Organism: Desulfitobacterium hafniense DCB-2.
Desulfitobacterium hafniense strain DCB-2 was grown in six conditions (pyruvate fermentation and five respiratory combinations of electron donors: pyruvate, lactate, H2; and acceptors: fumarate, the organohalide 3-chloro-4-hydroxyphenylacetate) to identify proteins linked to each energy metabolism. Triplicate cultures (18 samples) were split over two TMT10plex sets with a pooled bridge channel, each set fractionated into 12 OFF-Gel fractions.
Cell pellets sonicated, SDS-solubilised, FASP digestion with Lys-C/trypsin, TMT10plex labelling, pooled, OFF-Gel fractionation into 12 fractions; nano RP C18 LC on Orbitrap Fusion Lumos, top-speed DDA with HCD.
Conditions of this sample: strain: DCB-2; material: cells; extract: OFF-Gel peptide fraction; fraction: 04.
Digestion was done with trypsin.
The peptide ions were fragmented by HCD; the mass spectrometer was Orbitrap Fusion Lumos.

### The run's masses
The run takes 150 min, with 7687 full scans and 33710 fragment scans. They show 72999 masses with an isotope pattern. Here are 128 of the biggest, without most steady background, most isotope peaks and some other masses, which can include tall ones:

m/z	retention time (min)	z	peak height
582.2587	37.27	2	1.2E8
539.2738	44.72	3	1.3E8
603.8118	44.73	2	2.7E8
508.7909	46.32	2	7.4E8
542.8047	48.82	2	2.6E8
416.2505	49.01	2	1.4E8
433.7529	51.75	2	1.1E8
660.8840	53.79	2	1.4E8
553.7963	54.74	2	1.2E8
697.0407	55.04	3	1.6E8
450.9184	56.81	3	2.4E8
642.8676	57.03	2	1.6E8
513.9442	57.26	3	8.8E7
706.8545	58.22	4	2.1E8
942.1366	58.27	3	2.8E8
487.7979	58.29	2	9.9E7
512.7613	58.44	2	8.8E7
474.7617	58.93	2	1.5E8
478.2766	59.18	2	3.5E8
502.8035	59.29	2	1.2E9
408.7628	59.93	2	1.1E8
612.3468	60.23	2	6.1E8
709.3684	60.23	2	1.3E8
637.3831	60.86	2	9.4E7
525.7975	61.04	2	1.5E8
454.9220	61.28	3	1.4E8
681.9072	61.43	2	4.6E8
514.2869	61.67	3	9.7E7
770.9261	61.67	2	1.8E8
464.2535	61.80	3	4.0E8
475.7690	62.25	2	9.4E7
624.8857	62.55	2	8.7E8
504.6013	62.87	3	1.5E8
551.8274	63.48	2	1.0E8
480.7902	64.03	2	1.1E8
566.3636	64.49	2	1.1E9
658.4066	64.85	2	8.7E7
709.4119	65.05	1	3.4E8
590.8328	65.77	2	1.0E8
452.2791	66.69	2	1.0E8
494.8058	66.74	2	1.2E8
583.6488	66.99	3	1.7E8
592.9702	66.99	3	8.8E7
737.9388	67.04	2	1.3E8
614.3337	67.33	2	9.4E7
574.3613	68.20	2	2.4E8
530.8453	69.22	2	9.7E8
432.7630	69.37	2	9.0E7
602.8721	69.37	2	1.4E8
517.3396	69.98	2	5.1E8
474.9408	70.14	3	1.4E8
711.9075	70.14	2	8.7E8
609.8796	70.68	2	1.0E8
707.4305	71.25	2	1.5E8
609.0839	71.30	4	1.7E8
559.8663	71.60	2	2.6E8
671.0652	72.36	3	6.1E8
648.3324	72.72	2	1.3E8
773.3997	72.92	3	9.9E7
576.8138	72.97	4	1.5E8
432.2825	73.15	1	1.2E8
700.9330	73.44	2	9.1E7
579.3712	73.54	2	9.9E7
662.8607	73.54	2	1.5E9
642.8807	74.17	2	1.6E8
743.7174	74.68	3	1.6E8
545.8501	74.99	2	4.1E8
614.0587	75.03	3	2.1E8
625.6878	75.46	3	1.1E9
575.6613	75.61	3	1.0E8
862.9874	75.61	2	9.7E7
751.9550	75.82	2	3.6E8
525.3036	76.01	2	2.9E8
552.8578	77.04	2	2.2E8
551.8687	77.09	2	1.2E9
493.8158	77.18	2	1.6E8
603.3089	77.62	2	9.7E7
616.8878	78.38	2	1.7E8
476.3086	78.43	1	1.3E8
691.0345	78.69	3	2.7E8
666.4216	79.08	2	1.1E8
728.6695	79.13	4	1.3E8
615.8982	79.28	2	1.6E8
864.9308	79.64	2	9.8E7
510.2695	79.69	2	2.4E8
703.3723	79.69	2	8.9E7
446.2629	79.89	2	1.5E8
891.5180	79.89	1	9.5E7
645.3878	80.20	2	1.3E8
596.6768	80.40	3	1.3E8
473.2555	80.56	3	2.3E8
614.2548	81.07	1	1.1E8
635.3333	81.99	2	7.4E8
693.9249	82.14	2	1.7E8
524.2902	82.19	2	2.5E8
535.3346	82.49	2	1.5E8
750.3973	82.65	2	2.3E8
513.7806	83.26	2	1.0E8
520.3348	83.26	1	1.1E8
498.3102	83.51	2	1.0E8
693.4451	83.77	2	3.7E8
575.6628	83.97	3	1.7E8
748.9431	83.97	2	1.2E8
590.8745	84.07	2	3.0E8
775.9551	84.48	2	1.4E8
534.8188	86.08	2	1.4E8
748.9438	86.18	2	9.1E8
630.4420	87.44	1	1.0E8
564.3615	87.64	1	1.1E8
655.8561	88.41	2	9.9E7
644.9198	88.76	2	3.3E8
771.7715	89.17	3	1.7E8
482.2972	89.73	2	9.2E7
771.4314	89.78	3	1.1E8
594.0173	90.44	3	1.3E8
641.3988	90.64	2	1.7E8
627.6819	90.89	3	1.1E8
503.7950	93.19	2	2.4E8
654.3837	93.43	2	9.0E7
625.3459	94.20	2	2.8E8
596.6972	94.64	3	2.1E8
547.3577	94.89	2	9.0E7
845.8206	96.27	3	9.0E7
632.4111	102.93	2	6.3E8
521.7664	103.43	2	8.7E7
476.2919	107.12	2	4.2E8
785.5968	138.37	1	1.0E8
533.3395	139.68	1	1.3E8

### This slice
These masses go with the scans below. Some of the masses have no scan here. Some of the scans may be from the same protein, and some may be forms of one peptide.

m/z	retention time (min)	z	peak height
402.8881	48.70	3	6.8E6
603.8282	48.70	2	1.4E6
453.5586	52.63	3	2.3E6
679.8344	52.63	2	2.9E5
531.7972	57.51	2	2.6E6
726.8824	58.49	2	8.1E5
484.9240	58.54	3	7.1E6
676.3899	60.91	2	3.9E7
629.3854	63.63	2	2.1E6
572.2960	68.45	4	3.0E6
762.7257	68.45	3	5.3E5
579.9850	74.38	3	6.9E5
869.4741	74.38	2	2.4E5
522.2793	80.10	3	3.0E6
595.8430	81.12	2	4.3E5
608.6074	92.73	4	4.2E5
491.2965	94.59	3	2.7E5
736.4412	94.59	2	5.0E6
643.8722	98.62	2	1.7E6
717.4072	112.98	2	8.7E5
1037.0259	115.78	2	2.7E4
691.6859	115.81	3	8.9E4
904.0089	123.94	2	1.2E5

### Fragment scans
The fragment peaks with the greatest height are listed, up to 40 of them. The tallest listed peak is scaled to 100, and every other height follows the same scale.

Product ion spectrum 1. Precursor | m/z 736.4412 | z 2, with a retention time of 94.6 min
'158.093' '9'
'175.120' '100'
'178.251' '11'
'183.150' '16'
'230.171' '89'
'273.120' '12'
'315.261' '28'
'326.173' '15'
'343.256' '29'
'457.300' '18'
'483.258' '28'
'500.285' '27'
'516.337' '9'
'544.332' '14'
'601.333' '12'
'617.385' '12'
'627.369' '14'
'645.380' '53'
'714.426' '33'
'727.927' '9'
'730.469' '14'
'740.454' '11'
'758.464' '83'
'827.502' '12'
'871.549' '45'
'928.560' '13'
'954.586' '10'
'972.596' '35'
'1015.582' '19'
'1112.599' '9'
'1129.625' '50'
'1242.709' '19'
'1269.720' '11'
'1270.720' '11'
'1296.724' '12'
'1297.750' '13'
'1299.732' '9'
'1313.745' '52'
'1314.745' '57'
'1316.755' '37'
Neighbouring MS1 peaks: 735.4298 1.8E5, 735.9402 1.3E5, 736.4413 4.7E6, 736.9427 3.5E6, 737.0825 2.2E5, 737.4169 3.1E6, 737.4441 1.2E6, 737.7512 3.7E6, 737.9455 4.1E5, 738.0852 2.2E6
Top candidate: [+229.1629]-LNSTLITPLDR
P(correct): 99%
From: Phosphate transport regulator (Dhaf_4359, B8FVG2)
Peak labels: 175.120 -> y1, 230.171 -> whole tag, 758.464 -> b5, 645.380 -> b4, 1129.625 -> y10, 871.549 -> b6, 972.596 -> b7, 343.256 -> b1, 483.258 -> y4-NH3, 315.261 -> a1, 500.285 -> y4, 1015.582 -> y9, 457.300 -> b2, 326.173 -> int PLD, 544.332 -> b3, 627.369 -> b4-H2O, 730.469 -> a5, 273.120 -> y2-NH3, 827.502 -> y7, 617.385 -> a4, 601.333 -> y5, 740.454 -> b5-H2O, 954.586 -> b7-H2O, 1112.599 -> y10-NH3, 158.093 -> y1-NH3, 727.927 -> p-NH3²⁺, 516.337 -> a3

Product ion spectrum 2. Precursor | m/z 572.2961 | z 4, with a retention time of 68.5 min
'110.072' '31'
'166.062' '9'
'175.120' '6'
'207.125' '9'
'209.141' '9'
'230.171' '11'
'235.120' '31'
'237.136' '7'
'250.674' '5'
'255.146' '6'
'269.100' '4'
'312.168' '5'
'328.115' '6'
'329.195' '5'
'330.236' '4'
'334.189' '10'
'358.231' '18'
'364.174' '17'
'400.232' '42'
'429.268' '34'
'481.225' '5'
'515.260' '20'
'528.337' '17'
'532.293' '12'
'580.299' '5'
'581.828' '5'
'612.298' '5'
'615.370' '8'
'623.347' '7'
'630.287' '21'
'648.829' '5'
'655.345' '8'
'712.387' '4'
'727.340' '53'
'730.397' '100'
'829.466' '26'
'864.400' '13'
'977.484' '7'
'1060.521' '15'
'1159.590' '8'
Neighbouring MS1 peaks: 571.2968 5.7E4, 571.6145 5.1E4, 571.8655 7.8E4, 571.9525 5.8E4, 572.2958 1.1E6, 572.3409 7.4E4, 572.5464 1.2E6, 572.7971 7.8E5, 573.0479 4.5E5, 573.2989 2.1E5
Top candidate: [+229.1629]-QAVSDVPHVM[+15.9949]IHPDDAGPR
P(correct): 99%
From: Molybdopterin oxidoreductase (Dhaf_3471, B8FQ28)
Peak labels: 730.397 -> b5, 727.340 -> y7, 400.232 -> y4, 429.268 -> b2, 110.072 -> H immonium, 235.120 -> int PH, 829.466 -> b6, 630.287 -> y6, 515.260 -> y5, 358.231 -> b1, 528.337 -> b3, 364.174 -> y7²⁺, 1060.521 -> y10-CH4SO, 864.400 -> y8, 532.293 -> b8²⁺, 230.171 -> whole tag, 334.189 -> int VPH, 209.141 -> int HV-CO, 207.125 -> int PH-CO, 615.370 -> b4, 1159.590 -> y11-CH4SO, 655.345 -> b10²⁺, 237.136 -> int HV, 977.484 -> y9, 175.120 -> y1, 255.146 -> y2-NH3, 328.115 -> int PDD, 580.299 -> y11-CH4SO²⁺, 329.195 -> y3, 481.225 -> int PHVM[+15.9949], 581.828 -> b9²⁺, 612.298 -> y11²⁺, 312.168 -> y3-NH3, 712.387 -> b5-H2O, 330.236 -> a1

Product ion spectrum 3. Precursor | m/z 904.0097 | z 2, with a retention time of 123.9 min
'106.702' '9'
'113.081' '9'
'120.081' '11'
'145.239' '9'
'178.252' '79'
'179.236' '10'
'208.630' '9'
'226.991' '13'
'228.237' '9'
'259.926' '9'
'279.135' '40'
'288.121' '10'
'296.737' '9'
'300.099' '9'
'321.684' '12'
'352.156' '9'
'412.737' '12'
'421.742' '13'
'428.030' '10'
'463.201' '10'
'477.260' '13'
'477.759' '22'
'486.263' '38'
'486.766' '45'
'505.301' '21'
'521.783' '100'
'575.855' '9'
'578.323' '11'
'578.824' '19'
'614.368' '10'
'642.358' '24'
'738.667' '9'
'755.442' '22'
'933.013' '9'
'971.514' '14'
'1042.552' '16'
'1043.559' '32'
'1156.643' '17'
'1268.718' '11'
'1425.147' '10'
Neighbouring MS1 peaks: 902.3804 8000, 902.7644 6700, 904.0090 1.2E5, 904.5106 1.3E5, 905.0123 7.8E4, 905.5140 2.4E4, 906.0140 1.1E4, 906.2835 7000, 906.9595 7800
Top candidate: [+229.1629]-FQHLSEALLFIPY
P(correct): 99%
From: Oligoendopeptidase, M3 family (Dhaf_2943, B8FYP3)
Peak labels: 521.783 -> b7²⁺, 486.766 -> b6²⁺ isotope, 279.135 -> y2, 486.263 -> b6²⁺, 642.358 -> b3, 755.442 -> b4, 505.301 -> b2, 1042.552 -> b7, 971.514 -> b6, 477.260 -> b6-H2O²⁺, 1268.718 -> b9, 578.323 -> b8²⁺, 120.081 -> F immonium, 288.121 -> int SEA, 614.368 -> a3

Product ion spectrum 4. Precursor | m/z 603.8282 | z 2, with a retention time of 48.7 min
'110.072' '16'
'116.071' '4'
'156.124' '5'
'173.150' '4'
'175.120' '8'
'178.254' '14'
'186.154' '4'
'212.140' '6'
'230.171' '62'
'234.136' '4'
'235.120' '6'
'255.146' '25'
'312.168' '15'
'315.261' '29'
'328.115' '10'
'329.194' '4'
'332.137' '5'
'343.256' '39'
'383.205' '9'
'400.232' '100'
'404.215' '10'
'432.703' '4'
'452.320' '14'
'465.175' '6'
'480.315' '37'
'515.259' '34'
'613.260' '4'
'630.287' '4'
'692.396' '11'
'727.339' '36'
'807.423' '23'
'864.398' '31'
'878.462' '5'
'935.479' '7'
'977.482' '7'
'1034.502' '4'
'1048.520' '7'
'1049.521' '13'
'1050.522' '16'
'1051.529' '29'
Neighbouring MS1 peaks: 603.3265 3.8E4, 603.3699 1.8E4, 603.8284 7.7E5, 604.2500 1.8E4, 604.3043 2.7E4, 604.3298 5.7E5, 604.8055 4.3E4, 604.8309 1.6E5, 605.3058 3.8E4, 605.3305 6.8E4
Compared with scan 2, the neutral mass is about 1079.51 Da lighter. Recurring here: that scan's y1, y3, y4, y5, y6, y7 and y8.
Top candidate: [+229.1629]-IHPDDAGPR
P(correct): 99%
From: Molybdopterin oxidoreductase (Dhaf_3471, B8FQ28)
Peak labels: 400.232 -> y4, 230.171 -> whole tag, 343.256 -> b1, 480.315 -> b2, 727.339 -> y7, 515.259 -> y5, 864.398 -> y8, 315.261 -> a1, 255.146 -> y2-NH3, 807.423 -> b5, 110.072 -> H immonium, 312.168 -> y3-NH3, 452.320 -> a2, 692.396 -> b4, 328.115 -> int PDD, 404.215 -> b5²⁺, 383.205 -> y4-NH3, 175.120 -> y1, 935.479 -> b7, 235.120 -> int HP, 465.175 -> int HPDD, 878.462 -> b6, 432.703 -> y8²⁺, 630.287 -> y6, 613.260 -> y6-NH3, 329.194 -> y3

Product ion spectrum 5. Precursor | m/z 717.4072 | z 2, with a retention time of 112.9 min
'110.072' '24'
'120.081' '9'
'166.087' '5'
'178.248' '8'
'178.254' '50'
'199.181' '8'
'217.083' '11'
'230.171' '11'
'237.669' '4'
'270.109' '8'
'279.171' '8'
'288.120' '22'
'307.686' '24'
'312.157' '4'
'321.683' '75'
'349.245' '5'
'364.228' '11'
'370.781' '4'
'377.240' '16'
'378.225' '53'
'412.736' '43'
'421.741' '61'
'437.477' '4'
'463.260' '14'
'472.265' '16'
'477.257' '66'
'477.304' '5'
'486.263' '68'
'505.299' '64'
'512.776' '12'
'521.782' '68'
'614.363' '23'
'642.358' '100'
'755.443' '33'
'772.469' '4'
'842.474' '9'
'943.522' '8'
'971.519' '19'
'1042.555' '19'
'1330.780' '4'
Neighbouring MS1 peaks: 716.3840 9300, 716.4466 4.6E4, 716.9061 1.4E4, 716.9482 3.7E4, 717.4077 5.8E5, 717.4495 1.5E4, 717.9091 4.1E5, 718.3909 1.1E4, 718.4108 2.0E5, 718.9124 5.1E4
Against scan 3, the neutral mass is about 373.20 Da lighter. Shared peaks include that scan's b2, b3, b4, b6, b6²⁺, b7 and b7²⁺.
Top candidate: [+229.1629]-FQHLSEALLF
P(correct): 99%
From: Oligoendopeptidase, M3 family (Dhaf_2943, B8FYP3)
Peak labels: 642.358 -> b3, 486.263 -> b6²⁺, 521.782 -> b7²⁺, 477.257 -> b6-H2O²⁺, 505.299 -> b2, 421.741 -> b5²⁺, 412.736 -> b5-H2O²⁺, 755.443 -> b4, 110.072 -> H immonium, 614.363 -> a3, 288.120 -> int SEA, 971.519 -> b6, 1042.555 -> b7, 377.240 -> b1, 512.776 -> b7-H2O²⁺, 217.083 -> int SE, 230.171 -> whole tag, 842.474 -> b5, 120.081 -> F immonium, 279.171 -> y2, 943.522 -> a6, 270.109 -> int SEA-H2O, 477.304 -> a2, 166.087 -> y1, 349.245 -> a1

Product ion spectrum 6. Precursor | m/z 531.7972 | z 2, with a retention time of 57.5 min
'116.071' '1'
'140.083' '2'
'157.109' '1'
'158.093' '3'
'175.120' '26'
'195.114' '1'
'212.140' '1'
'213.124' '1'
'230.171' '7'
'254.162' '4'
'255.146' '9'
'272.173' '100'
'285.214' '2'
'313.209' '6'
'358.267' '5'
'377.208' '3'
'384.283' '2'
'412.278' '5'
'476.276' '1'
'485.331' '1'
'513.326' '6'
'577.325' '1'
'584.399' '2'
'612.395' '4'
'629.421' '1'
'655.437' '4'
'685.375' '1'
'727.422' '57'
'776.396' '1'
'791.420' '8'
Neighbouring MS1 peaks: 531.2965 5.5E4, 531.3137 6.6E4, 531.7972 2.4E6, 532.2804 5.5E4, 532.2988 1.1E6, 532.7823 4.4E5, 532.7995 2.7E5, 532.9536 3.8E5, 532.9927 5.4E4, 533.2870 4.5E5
Top candidate: [+229.1629]-M[+15.9949]VTVDPR
P(correct): 99%
From: Molybdopterin oxidoreductase (Dhaf_3471, B8FQ28)
Peak labels: 272.173 -> y2, 727.422 -> b5-CH4SO, 175.120 -> y1, 255.146 -> y2-NH3, 791.420 -> b5, 230.171 -> whole tag, 513.326 -> b3-CH4SO, 412.278 -> b2-CH4SO, 612.395 -> b4-CH4SO, 254.162 -> y2-H2O, 377.208 -> b1, 158.093 -> y1-NH3, 476.276 -> b2, 577.325 -> b3, 157.109 -> y1-H2O

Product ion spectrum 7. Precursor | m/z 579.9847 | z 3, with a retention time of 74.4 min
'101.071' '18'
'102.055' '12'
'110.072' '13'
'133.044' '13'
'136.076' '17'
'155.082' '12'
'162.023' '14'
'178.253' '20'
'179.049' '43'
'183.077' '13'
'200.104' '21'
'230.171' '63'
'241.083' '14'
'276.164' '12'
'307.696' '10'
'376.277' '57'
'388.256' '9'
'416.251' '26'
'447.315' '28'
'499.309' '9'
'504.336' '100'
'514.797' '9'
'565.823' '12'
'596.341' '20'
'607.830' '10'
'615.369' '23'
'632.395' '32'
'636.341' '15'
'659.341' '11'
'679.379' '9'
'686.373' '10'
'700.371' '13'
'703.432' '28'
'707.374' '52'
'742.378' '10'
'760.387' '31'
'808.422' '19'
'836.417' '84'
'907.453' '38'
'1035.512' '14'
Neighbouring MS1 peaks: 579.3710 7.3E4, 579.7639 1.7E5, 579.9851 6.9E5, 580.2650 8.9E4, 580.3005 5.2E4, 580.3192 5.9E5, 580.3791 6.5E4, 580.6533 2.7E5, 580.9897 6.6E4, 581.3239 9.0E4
Top candidate: [+229.1629]-WYQEAQAQGAK[+229.1629]
P(correct): 99%
From: Molybdopterin oxidoreductase (Dhaf_3471, B8FQ28)
Peak labels: 504.336 -> y3, 836.417 -> b4, 230.171 -> whole tag, 376.277 -> y1, 707.374 -> b3, 907.453 -> b5, 632.395 -> y4, 703.432 -> y5, 447.315 -> y2, 416.251 -> b1, 615.369 -> y4-NH3, 200.104 -> int AQ, 808.422 -> a4, 101.071 -> Q immonium, 136.076 -> Y immonium, 1035.512 -> b6, 102.055 -> E immonium, 388.256 -> a1, 679.379 -> a3

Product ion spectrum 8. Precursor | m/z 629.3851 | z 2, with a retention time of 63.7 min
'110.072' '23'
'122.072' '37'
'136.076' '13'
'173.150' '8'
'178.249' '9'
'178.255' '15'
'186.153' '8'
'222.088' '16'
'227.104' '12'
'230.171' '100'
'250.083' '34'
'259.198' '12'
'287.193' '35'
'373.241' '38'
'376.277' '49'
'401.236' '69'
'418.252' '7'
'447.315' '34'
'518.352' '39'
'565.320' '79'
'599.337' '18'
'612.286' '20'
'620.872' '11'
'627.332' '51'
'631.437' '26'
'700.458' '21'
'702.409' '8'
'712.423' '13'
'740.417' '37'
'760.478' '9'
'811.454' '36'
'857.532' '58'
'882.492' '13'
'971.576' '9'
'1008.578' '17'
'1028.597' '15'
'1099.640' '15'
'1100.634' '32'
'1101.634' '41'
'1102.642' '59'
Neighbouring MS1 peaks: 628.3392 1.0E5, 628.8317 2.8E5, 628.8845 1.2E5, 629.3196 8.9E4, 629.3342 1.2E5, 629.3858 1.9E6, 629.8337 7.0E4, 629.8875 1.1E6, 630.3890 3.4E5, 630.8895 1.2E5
Top candidate: [+229.1629]-GNPELAAK[+229.1629]
P(correct): 99%
From: Molybdopterin oxidoreductase (Dhaf_3471, B8FQ28)
Peak labels: 230.171 -> whole tag, 401.236 -> b2, 857.532 -> y6, 627.332 -> b4, 376.277 -> y1, 518.352 -> y3, 373.241 -> a2, 740.417 -> b5, 811.454 -> b6, 287.193 -> b1, 447.315 -> y2, 631.437 -> y4, 599.337 -> a4, 882.492 -> b7, 712.423 -> a5, 227.104 -> int PE, 259.198 -> a1, 620.872 -> p-NH3²⁺, 971.576 -> y7, 760.478 -> y5

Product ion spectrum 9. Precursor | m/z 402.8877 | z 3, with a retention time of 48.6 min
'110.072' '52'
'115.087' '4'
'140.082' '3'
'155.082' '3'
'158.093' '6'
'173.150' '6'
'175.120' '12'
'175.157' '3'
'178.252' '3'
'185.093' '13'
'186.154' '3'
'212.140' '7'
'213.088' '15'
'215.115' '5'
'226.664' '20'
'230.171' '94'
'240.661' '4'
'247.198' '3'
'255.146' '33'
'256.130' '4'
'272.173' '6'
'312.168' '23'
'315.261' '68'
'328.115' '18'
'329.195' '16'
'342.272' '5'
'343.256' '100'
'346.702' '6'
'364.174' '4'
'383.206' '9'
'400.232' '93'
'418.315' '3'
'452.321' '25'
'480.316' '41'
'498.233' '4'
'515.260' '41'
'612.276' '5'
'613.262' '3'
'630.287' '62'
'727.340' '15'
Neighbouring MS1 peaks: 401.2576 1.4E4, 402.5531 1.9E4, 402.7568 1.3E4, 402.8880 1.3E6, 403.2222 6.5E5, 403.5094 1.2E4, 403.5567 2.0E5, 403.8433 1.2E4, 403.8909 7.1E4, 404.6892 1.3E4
Same neutral mass as scan 4, at another charge and at about the same time. Shared peaks include scan 4's b1, b2, y1, y3, y4, y5, y6 and y7.
Top candidate: [+229.1629]-IHPDDAGPR
P(correct): 99%
From: Molybdopterin oxidoreductase (Dhaf_3471, B8FQ28)
Peak labels: 343.256 -> b1, 230.171 -> whole tag, 400.232 -> y4, 315.261 -> a1, 630.287 -> y6, 110.072 -> H immonium, 480.316 -> b2, 515.260 -> y5, 255.146 -> y2-NH3, 452.321 -> a2, 312.168 -> y3-NH3, 328.115 -> int PDD, 329.195 -> y3, 727.340 -> y7, 213.088 -> int PD, 185.093 -> int PD-CO, 175.120 -> y1, 383.206 -> y4-NH3, 158.093 -> y1-NH3, 346.702 -> b4²⁺, 272.173 -> y2, 612.276 -> y6-H2O, 498.233 -> y5-NH3, 240.661 -> b2²⁺, 364.174 -> y7²⁺, 613.262 -> y6-NH3, 155.082 -> int GP

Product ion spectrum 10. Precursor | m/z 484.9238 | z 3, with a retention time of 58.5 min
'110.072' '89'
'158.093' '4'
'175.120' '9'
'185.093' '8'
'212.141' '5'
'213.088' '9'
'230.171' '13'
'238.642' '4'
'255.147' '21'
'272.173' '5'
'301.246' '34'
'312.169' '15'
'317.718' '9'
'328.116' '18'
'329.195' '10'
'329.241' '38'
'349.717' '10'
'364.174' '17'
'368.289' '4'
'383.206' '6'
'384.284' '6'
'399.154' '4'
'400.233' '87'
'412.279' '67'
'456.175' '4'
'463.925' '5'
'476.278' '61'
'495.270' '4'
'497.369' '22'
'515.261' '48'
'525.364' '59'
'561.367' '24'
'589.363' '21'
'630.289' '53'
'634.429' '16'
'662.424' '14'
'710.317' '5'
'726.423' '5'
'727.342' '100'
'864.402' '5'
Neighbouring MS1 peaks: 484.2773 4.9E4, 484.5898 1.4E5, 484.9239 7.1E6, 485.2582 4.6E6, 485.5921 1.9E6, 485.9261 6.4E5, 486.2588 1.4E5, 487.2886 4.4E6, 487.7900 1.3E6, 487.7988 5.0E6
Relative to scan 2, this peptide measures about 833.41 Da lighter. The peaks in common include that scan's y1, y3, y4, y5, y6, y7, y7²⁺ and y8.
Top candidate: [+229.1629]-VM[+15.9949]IHPDDAGPR
P(correct): 99%
From: Molybdopterin oxidoreductase (Dhaf_3471, B8FQ28)
Peak labels: 727.342 -> y7, 110.072 -> H immonium, 400.233 -> y4, 412.279 -> b2-CH4SO, 476.278 -> b2, 525.364 -> b3-CH4SO, 630.289 -> y6, 515.261 -> y5, 329.241 -> b1, 301.246 -> a1, 561.367 -> a3, 255.147 -> y2-NH3, 589.363 -> b3, 328.116 -> int PDD, 364.174 -> y7²⁺, 312.169 -> y3-NH3, 662.424 -> b4-CH4SO, 230.171 -> whole tag, 329.195 -> y3, 213.088 -> int PD, 175.120 -> y1, 185.093 -> int PD-CO, 383.206 -> y4-NH3, 710.317 -> y7-NH3, 726.423 -> b4, 864.402 -> y8, 272.173 -> y2, 456.175 -> int PDDAG, 158.093 -> y1-NH3, 399.154 -> int PDDA

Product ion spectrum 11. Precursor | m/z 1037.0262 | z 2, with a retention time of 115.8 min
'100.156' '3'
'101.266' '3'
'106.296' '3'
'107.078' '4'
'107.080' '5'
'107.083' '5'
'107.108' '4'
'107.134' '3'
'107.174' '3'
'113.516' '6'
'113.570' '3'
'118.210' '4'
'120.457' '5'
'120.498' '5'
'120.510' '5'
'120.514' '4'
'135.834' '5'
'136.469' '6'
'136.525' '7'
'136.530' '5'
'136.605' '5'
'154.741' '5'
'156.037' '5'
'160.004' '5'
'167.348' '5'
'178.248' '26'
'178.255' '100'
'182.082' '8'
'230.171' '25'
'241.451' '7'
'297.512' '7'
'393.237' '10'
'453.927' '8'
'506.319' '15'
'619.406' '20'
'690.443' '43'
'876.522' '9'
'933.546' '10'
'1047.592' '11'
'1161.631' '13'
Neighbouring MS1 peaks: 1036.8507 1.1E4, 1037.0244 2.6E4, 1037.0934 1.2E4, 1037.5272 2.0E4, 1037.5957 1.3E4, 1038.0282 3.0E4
Top candidate: [+229.1629]-YLLAWGNNPAVTM[+15.9949]QSY
P(correct): 90%
Other candidates: [+229.1629]-YLLAWGNNP[+15.9949]AVTMQSY (prob. 10%)
Too few site-determining ions to place the modification firmly.
From: Molybdopterin oxidoreductase (Dhaf_3471, B8FQ28)
Peak labels (top candidate): 690.443 -> b4, 230.171 -> whole tag, 619.406 -> b3, 506.319 -> b2, 1161.631 -> b8, 1047.592 -> b7, 933.546 -> b6, 393.237 -> b1, 876.522 -> b5, 182.082 -> y1

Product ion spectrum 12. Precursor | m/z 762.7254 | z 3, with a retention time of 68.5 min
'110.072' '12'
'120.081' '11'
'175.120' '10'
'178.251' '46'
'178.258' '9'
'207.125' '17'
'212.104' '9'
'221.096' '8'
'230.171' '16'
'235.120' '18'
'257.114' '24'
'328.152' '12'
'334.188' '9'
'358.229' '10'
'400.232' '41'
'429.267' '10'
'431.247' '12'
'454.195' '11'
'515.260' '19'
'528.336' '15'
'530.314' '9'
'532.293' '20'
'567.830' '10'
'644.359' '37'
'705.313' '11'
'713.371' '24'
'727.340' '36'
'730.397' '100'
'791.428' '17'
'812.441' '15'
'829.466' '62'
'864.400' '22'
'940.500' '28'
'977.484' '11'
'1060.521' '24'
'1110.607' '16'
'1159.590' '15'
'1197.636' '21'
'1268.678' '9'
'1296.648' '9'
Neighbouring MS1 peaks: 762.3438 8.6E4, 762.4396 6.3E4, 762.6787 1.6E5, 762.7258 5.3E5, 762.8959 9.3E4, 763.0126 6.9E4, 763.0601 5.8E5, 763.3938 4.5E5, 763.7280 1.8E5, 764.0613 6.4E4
The same neutral mass as scan 2, in a different charge state and at about the same time. Recurring here: that scan's b6, b8²⁺, y1, y4, y5, y7, y8 and y9.
Top candidate: [+229.1629]-QAVSDVPHVM[+15.9949]IHPDDAGPR
P(correct): 98%
From: Molybdopterin oxidoreductase (Dhaf_3471, B8FQ28)
Peak labels: 730.397 -> b5, 829.466 -> b6, 400.232 -> y4, 727.340 -> y7, 1060.521 -> y10-CH4SO, 713.371 -> b5-NH3, 864.400 -> y8, 532.293 -> b8²⁺, 515.260 -> y5, 235.120 -> int PH, 207.125 -> int PH-CO, 230.171 -> whole tag, 528.336 -> b3, 1159.590 -> y11-CH4SO, 812.441 -> b6-NH3, 110.072 -> H immonium, 977.484 -> y9, 429.267 -> b2, 175.120 -> y1, 358.229 -> b1, 1296.648 -> y12-CH4SO, 334.188 -> int VPH

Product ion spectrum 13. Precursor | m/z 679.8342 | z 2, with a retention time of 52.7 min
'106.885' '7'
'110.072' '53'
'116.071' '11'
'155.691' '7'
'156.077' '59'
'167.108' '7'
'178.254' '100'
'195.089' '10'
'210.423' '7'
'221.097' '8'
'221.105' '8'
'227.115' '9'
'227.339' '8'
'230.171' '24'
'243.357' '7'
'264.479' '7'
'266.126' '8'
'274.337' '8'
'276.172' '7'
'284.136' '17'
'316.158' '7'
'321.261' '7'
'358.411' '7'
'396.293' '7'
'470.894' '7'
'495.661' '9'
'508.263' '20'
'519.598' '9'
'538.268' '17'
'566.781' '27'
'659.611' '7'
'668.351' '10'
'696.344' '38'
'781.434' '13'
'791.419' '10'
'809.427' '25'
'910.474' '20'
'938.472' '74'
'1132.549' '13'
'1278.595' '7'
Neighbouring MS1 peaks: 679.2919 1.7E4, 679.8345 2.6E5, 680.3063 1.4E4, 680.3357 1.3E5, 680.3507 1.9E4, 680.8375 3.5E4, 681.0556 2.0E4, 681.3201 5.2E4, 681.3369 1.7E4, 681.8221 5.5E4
Top candidate: [+229.1629]-YDTSIEHGAH
P(correct): 99%
From: Ribosome-binding factor A (rbfA, B8FR05)
Peak labels: 938.472 -> b6, 156.077 -> y1, 110.072 -> H immonium, 696.344 -> b4, 566.781 -> b8²⁺, 809.427 -> b5, 230.171 -> whole tag, 910.474 -> a6, 508.263 -> b2, 284.136 -> y3, 538.268 -> b7²⁺, 781.434 -> a5, 1132.549 -> b8, 668.351 -> a4, 791.419 -> b5-H2O, 195.089 -> int HG, 227.115 -> y2, 266.126 -> y3-H2O

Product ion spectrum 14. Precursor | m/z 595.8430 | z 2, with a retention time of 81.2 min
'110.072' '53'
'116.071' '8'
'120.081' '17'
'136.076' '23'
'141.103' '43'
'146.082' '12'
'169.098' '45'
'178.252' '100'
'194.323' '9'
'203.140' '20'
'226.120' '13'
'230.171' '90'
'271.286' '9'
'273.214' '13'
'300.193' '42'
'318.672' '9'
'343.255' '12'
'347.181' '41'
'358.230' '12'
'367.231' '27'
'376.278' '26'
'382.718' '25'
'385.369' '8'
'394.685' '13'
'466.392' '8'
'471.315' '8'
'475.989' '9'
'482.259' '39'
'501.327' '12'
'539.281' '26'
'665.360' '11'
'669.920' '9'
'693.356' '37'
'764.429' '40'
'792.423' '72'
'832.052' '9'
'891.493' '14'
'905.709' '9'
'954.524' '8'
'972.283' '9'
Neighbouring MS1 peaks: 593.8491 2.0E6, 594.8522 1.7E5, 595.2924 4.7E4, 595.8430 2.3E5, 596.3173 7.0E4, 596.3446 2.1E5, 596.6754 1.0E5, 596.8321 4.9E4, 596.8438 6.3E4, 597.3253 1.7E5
Top candidate: [+229.1629]-HDGPGVVPAL
P(correct): 99%
From: Molybdopterin oxidoreductase (Dhaf_3471, B8FQ28)
Peak labels: 230.171 -> whole tag, 792.423 -> b6, 110.072 -> H immonium, 300.193 -> y3, 347.181 -> b5²⁺, 764.429 -> a6, 482.259 -> b2, 693.356 -> b5, 367.231 -> b1, 539.281 -> b3, 203.140 -> y2, 891.493 -> b7, 665.360 -> a5

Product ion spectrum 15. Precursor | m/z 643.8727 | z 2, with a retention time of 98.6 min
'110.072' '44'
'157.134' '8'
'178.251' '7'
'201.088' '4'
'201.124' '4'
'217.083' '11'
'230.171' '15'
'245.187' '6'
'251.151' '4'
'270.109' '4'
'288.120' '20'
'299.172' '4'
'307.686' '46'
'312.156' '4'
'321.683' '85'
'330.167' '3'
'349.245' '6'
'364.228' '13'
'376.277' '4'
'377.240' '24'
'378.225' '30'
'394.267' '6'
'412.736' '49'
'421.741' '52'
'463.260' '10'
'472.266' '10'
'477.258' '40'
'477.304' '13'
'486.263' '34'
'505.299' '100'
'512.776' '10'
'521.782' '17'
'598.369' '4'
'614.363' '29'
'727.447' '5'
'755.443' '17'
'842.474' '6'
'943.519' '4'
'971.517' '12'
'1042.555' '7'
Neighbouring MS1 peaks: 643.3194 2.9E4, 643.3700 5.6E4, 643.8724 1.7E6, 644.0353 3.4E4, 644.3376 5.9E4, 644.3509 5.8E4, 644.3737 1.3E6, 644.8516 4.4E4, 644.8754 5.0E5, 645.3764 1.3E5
Against scan 5, the neutral mass is about 147.07 Da lighter. The peaks in common include scan 5's b2, b4, b5, b5²⁺, b6, b6²⁺, b7 and b7²⁺.
Top candidate: [+229.1629]-FQHLSEALL
P(correct): 98%
From: Oligoendopeptidase, M3 family (Dhaf_2943, B8FYP3)
Peak labels: 505.299 -> b2, 421.741 -> b5²⁺, 412.736 -> b5-H2O²⁺, 110.072 -> H immonium, 477.258 -> b6-H2O²⁺, 486.263 -> b6²⁺, 378.225 -> b4²⁺, 614.363 -> a3, 377.240 -> b1, 288.120 -> int SEA, 755.443 -> b4, 521.782 -> b7²⁺, 230.171 -> whole tag, 477.304 -> a2, 971.517 -> b6, 217.083 -> int SE, 512.776 -> b7-H2O²⁺, 1042.555 -> b7, 842.474 -> b5, 349.245 -> a1, 245.187 -> y2, 727.447 -> a4, 270.109 -> int SEA-H2O, 201.088 -> int EA, 201.124 -> int LS, 251.151 -> int HL, 312.156 -> int LSE-H2O, 943.519 -> a6, 330.167 -> int LSE

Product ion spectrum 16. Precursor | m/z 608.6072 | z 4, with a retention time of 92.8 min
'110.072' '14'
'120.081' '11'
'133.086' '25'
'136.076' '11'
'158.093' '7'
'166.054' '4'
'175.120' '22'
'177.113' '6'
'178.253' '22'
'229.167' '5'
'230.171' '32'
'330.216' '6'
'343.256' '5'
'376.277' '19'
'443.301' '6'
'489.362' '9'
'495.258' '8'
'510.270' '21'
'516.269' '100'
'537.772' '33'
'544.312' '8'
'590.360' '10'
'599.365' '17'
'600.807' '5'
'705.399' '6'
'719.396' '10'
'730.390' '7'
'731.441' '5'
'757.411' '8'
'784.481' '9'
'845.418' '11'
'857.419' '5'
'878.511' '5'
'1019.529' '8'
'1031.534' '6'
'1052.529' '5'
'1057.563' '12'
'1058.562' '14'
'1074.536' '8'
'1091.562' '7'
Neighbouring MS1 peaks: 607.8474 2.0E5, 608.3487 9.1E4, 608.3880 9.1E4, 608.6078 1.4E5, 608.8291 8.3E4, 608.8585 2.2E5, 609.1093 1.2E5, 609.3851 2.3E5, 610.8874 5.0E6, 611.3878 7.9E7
Top candidate: [+229.1629]-LGFGDAFDK[+229.1629]PVAEHIK[+229.1629]
P(correct): 90%
From: Molybdopterin oxidoreductase (Dhaf_3471, B8FQ28)
Peak labels: 230.171 -> whole tag, 376.277 -> y1, 110.072 -> H immonium, 120.081 -> F immonium, 719.396 -> b5, 489.362 -> y2, 705.399 -> b9²⁺, 1052.529 -> b8, 343.256 -> b1

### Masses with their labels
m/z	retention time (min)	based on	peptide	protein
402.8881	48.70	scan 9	[+229.1629]-IHPDDAGPR	Molybdopterin oxidoreductase (B8FQ28)
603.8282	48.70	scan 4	[+229.1629]-IHPDDAGPR	Molybdopterin oxidoreductase (B8FQ28)
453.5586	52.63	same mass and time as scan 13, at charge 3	[+229.1629]-YDTSIEHGAH	rbfA
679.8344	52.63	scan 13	[+229.1629]-YDTSIEHGAH	rbfA
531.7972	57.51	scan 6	[+229.1629]-M[+15.9949]VTVDPR	Molybdopterin oxidoreductase (B8FQ28)
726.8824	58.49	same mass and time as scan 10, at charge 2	[+229.1629]-VM[+15.9949]IHPDDAGPR	Molybdopterin oxidoreductase (B8FQ28)
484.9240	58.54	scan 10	[+229.1629]-VM[+15.9949]IHPDDAGPR	Molybdopterin oxidoreductase (B8FQ28)
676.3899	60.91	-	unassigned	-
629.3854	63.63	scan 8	[+229.1629]-GNPELAAK[+229.1629]	Molybdopterin oxidoreductase (B8FQ28)
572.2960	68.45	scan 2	[+229.1629]-QAVSDVPHVM[+15.9949]IHPDDAGPR	Molybdopterin oxidoreductase (B8FQ28)
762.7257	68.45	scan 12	[+229.1629]-QAVSDVPHVM[+15.9949]IHPDDAGPR	Molybdopterin oxidoreductase (B8FQ28)
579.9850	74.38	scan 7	[+229.1629]-WYQEAQAQGAK[+229.1629]	Molybdopterin oxidoreductase (B8FQ28)
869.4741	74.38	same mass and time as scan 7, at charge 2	[+229.1629]-WYQEAQAQGAK[+229.1629]	Molybdopterin oxidoreductase (B8FQ28)
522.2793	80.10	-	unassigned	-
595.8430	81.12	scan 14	[+229.1629]-HDGPGVVPAL	Molybdopterin oxidoreductase (B8FQ28)
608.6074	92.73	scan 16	[+229.1629]-LGFGDAFDK[+229.1629]PVAEHIK[+229.1629]	Molybdopterin oxidoreductase (B8FQ28)
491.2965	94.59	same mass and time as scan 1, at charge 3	[+229.1629]-LNSTLITPLDR	Phosphate transport regulator (B8FVG2)
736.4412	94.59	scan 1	[+229.1629]-LNSTLITPLDR	Phosphate transport regulator (B8FVG2)
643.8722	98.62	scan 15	[+229.1629]-FQHLSEALL	Oligoendopeptidase, M3 family (B8FYP3)
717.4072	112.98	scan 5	[+229.1629]-FQHLSEALLF	Oligoendopeptidase, M3 family (B8FYP3)
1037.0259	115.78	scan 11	[+229.1629]-YLLAWGNNPAVTM[+15.9949]QSY (site uncertain)	Molybdopterin oxidoreductase (B8FQ28)
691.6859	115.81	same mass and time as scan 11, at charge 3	[+229.1629]-YLLAWGNNPAVTM[+15.9949]QSY (site uncertain)	Molybdopterin oxidoreductase (B8FQ28)
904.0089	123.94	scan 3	[+229.1629]-FQHLSEALLFIPY	Oligoendopeptidase, M3 family (B8FYP3)

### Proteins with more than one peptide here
- Scans 2, 4, 6, 7, 8, 9, 10, 11, 12, 14 and 16: 9 peptides of Molybdopterin oxidoreductase (Dhaf_3471, B8FQ28). These scans cover residues 211-226, 229-246, 328-337, 570-585, 653-660 and 686-704 of its 778 residues.
- Scans 3, 5 and 15: 3 peptides of Oligoendopeptidase, M3 family (Dhaf_2943, B8FYP3). These scans cover residues 411-423 of its 564 residues.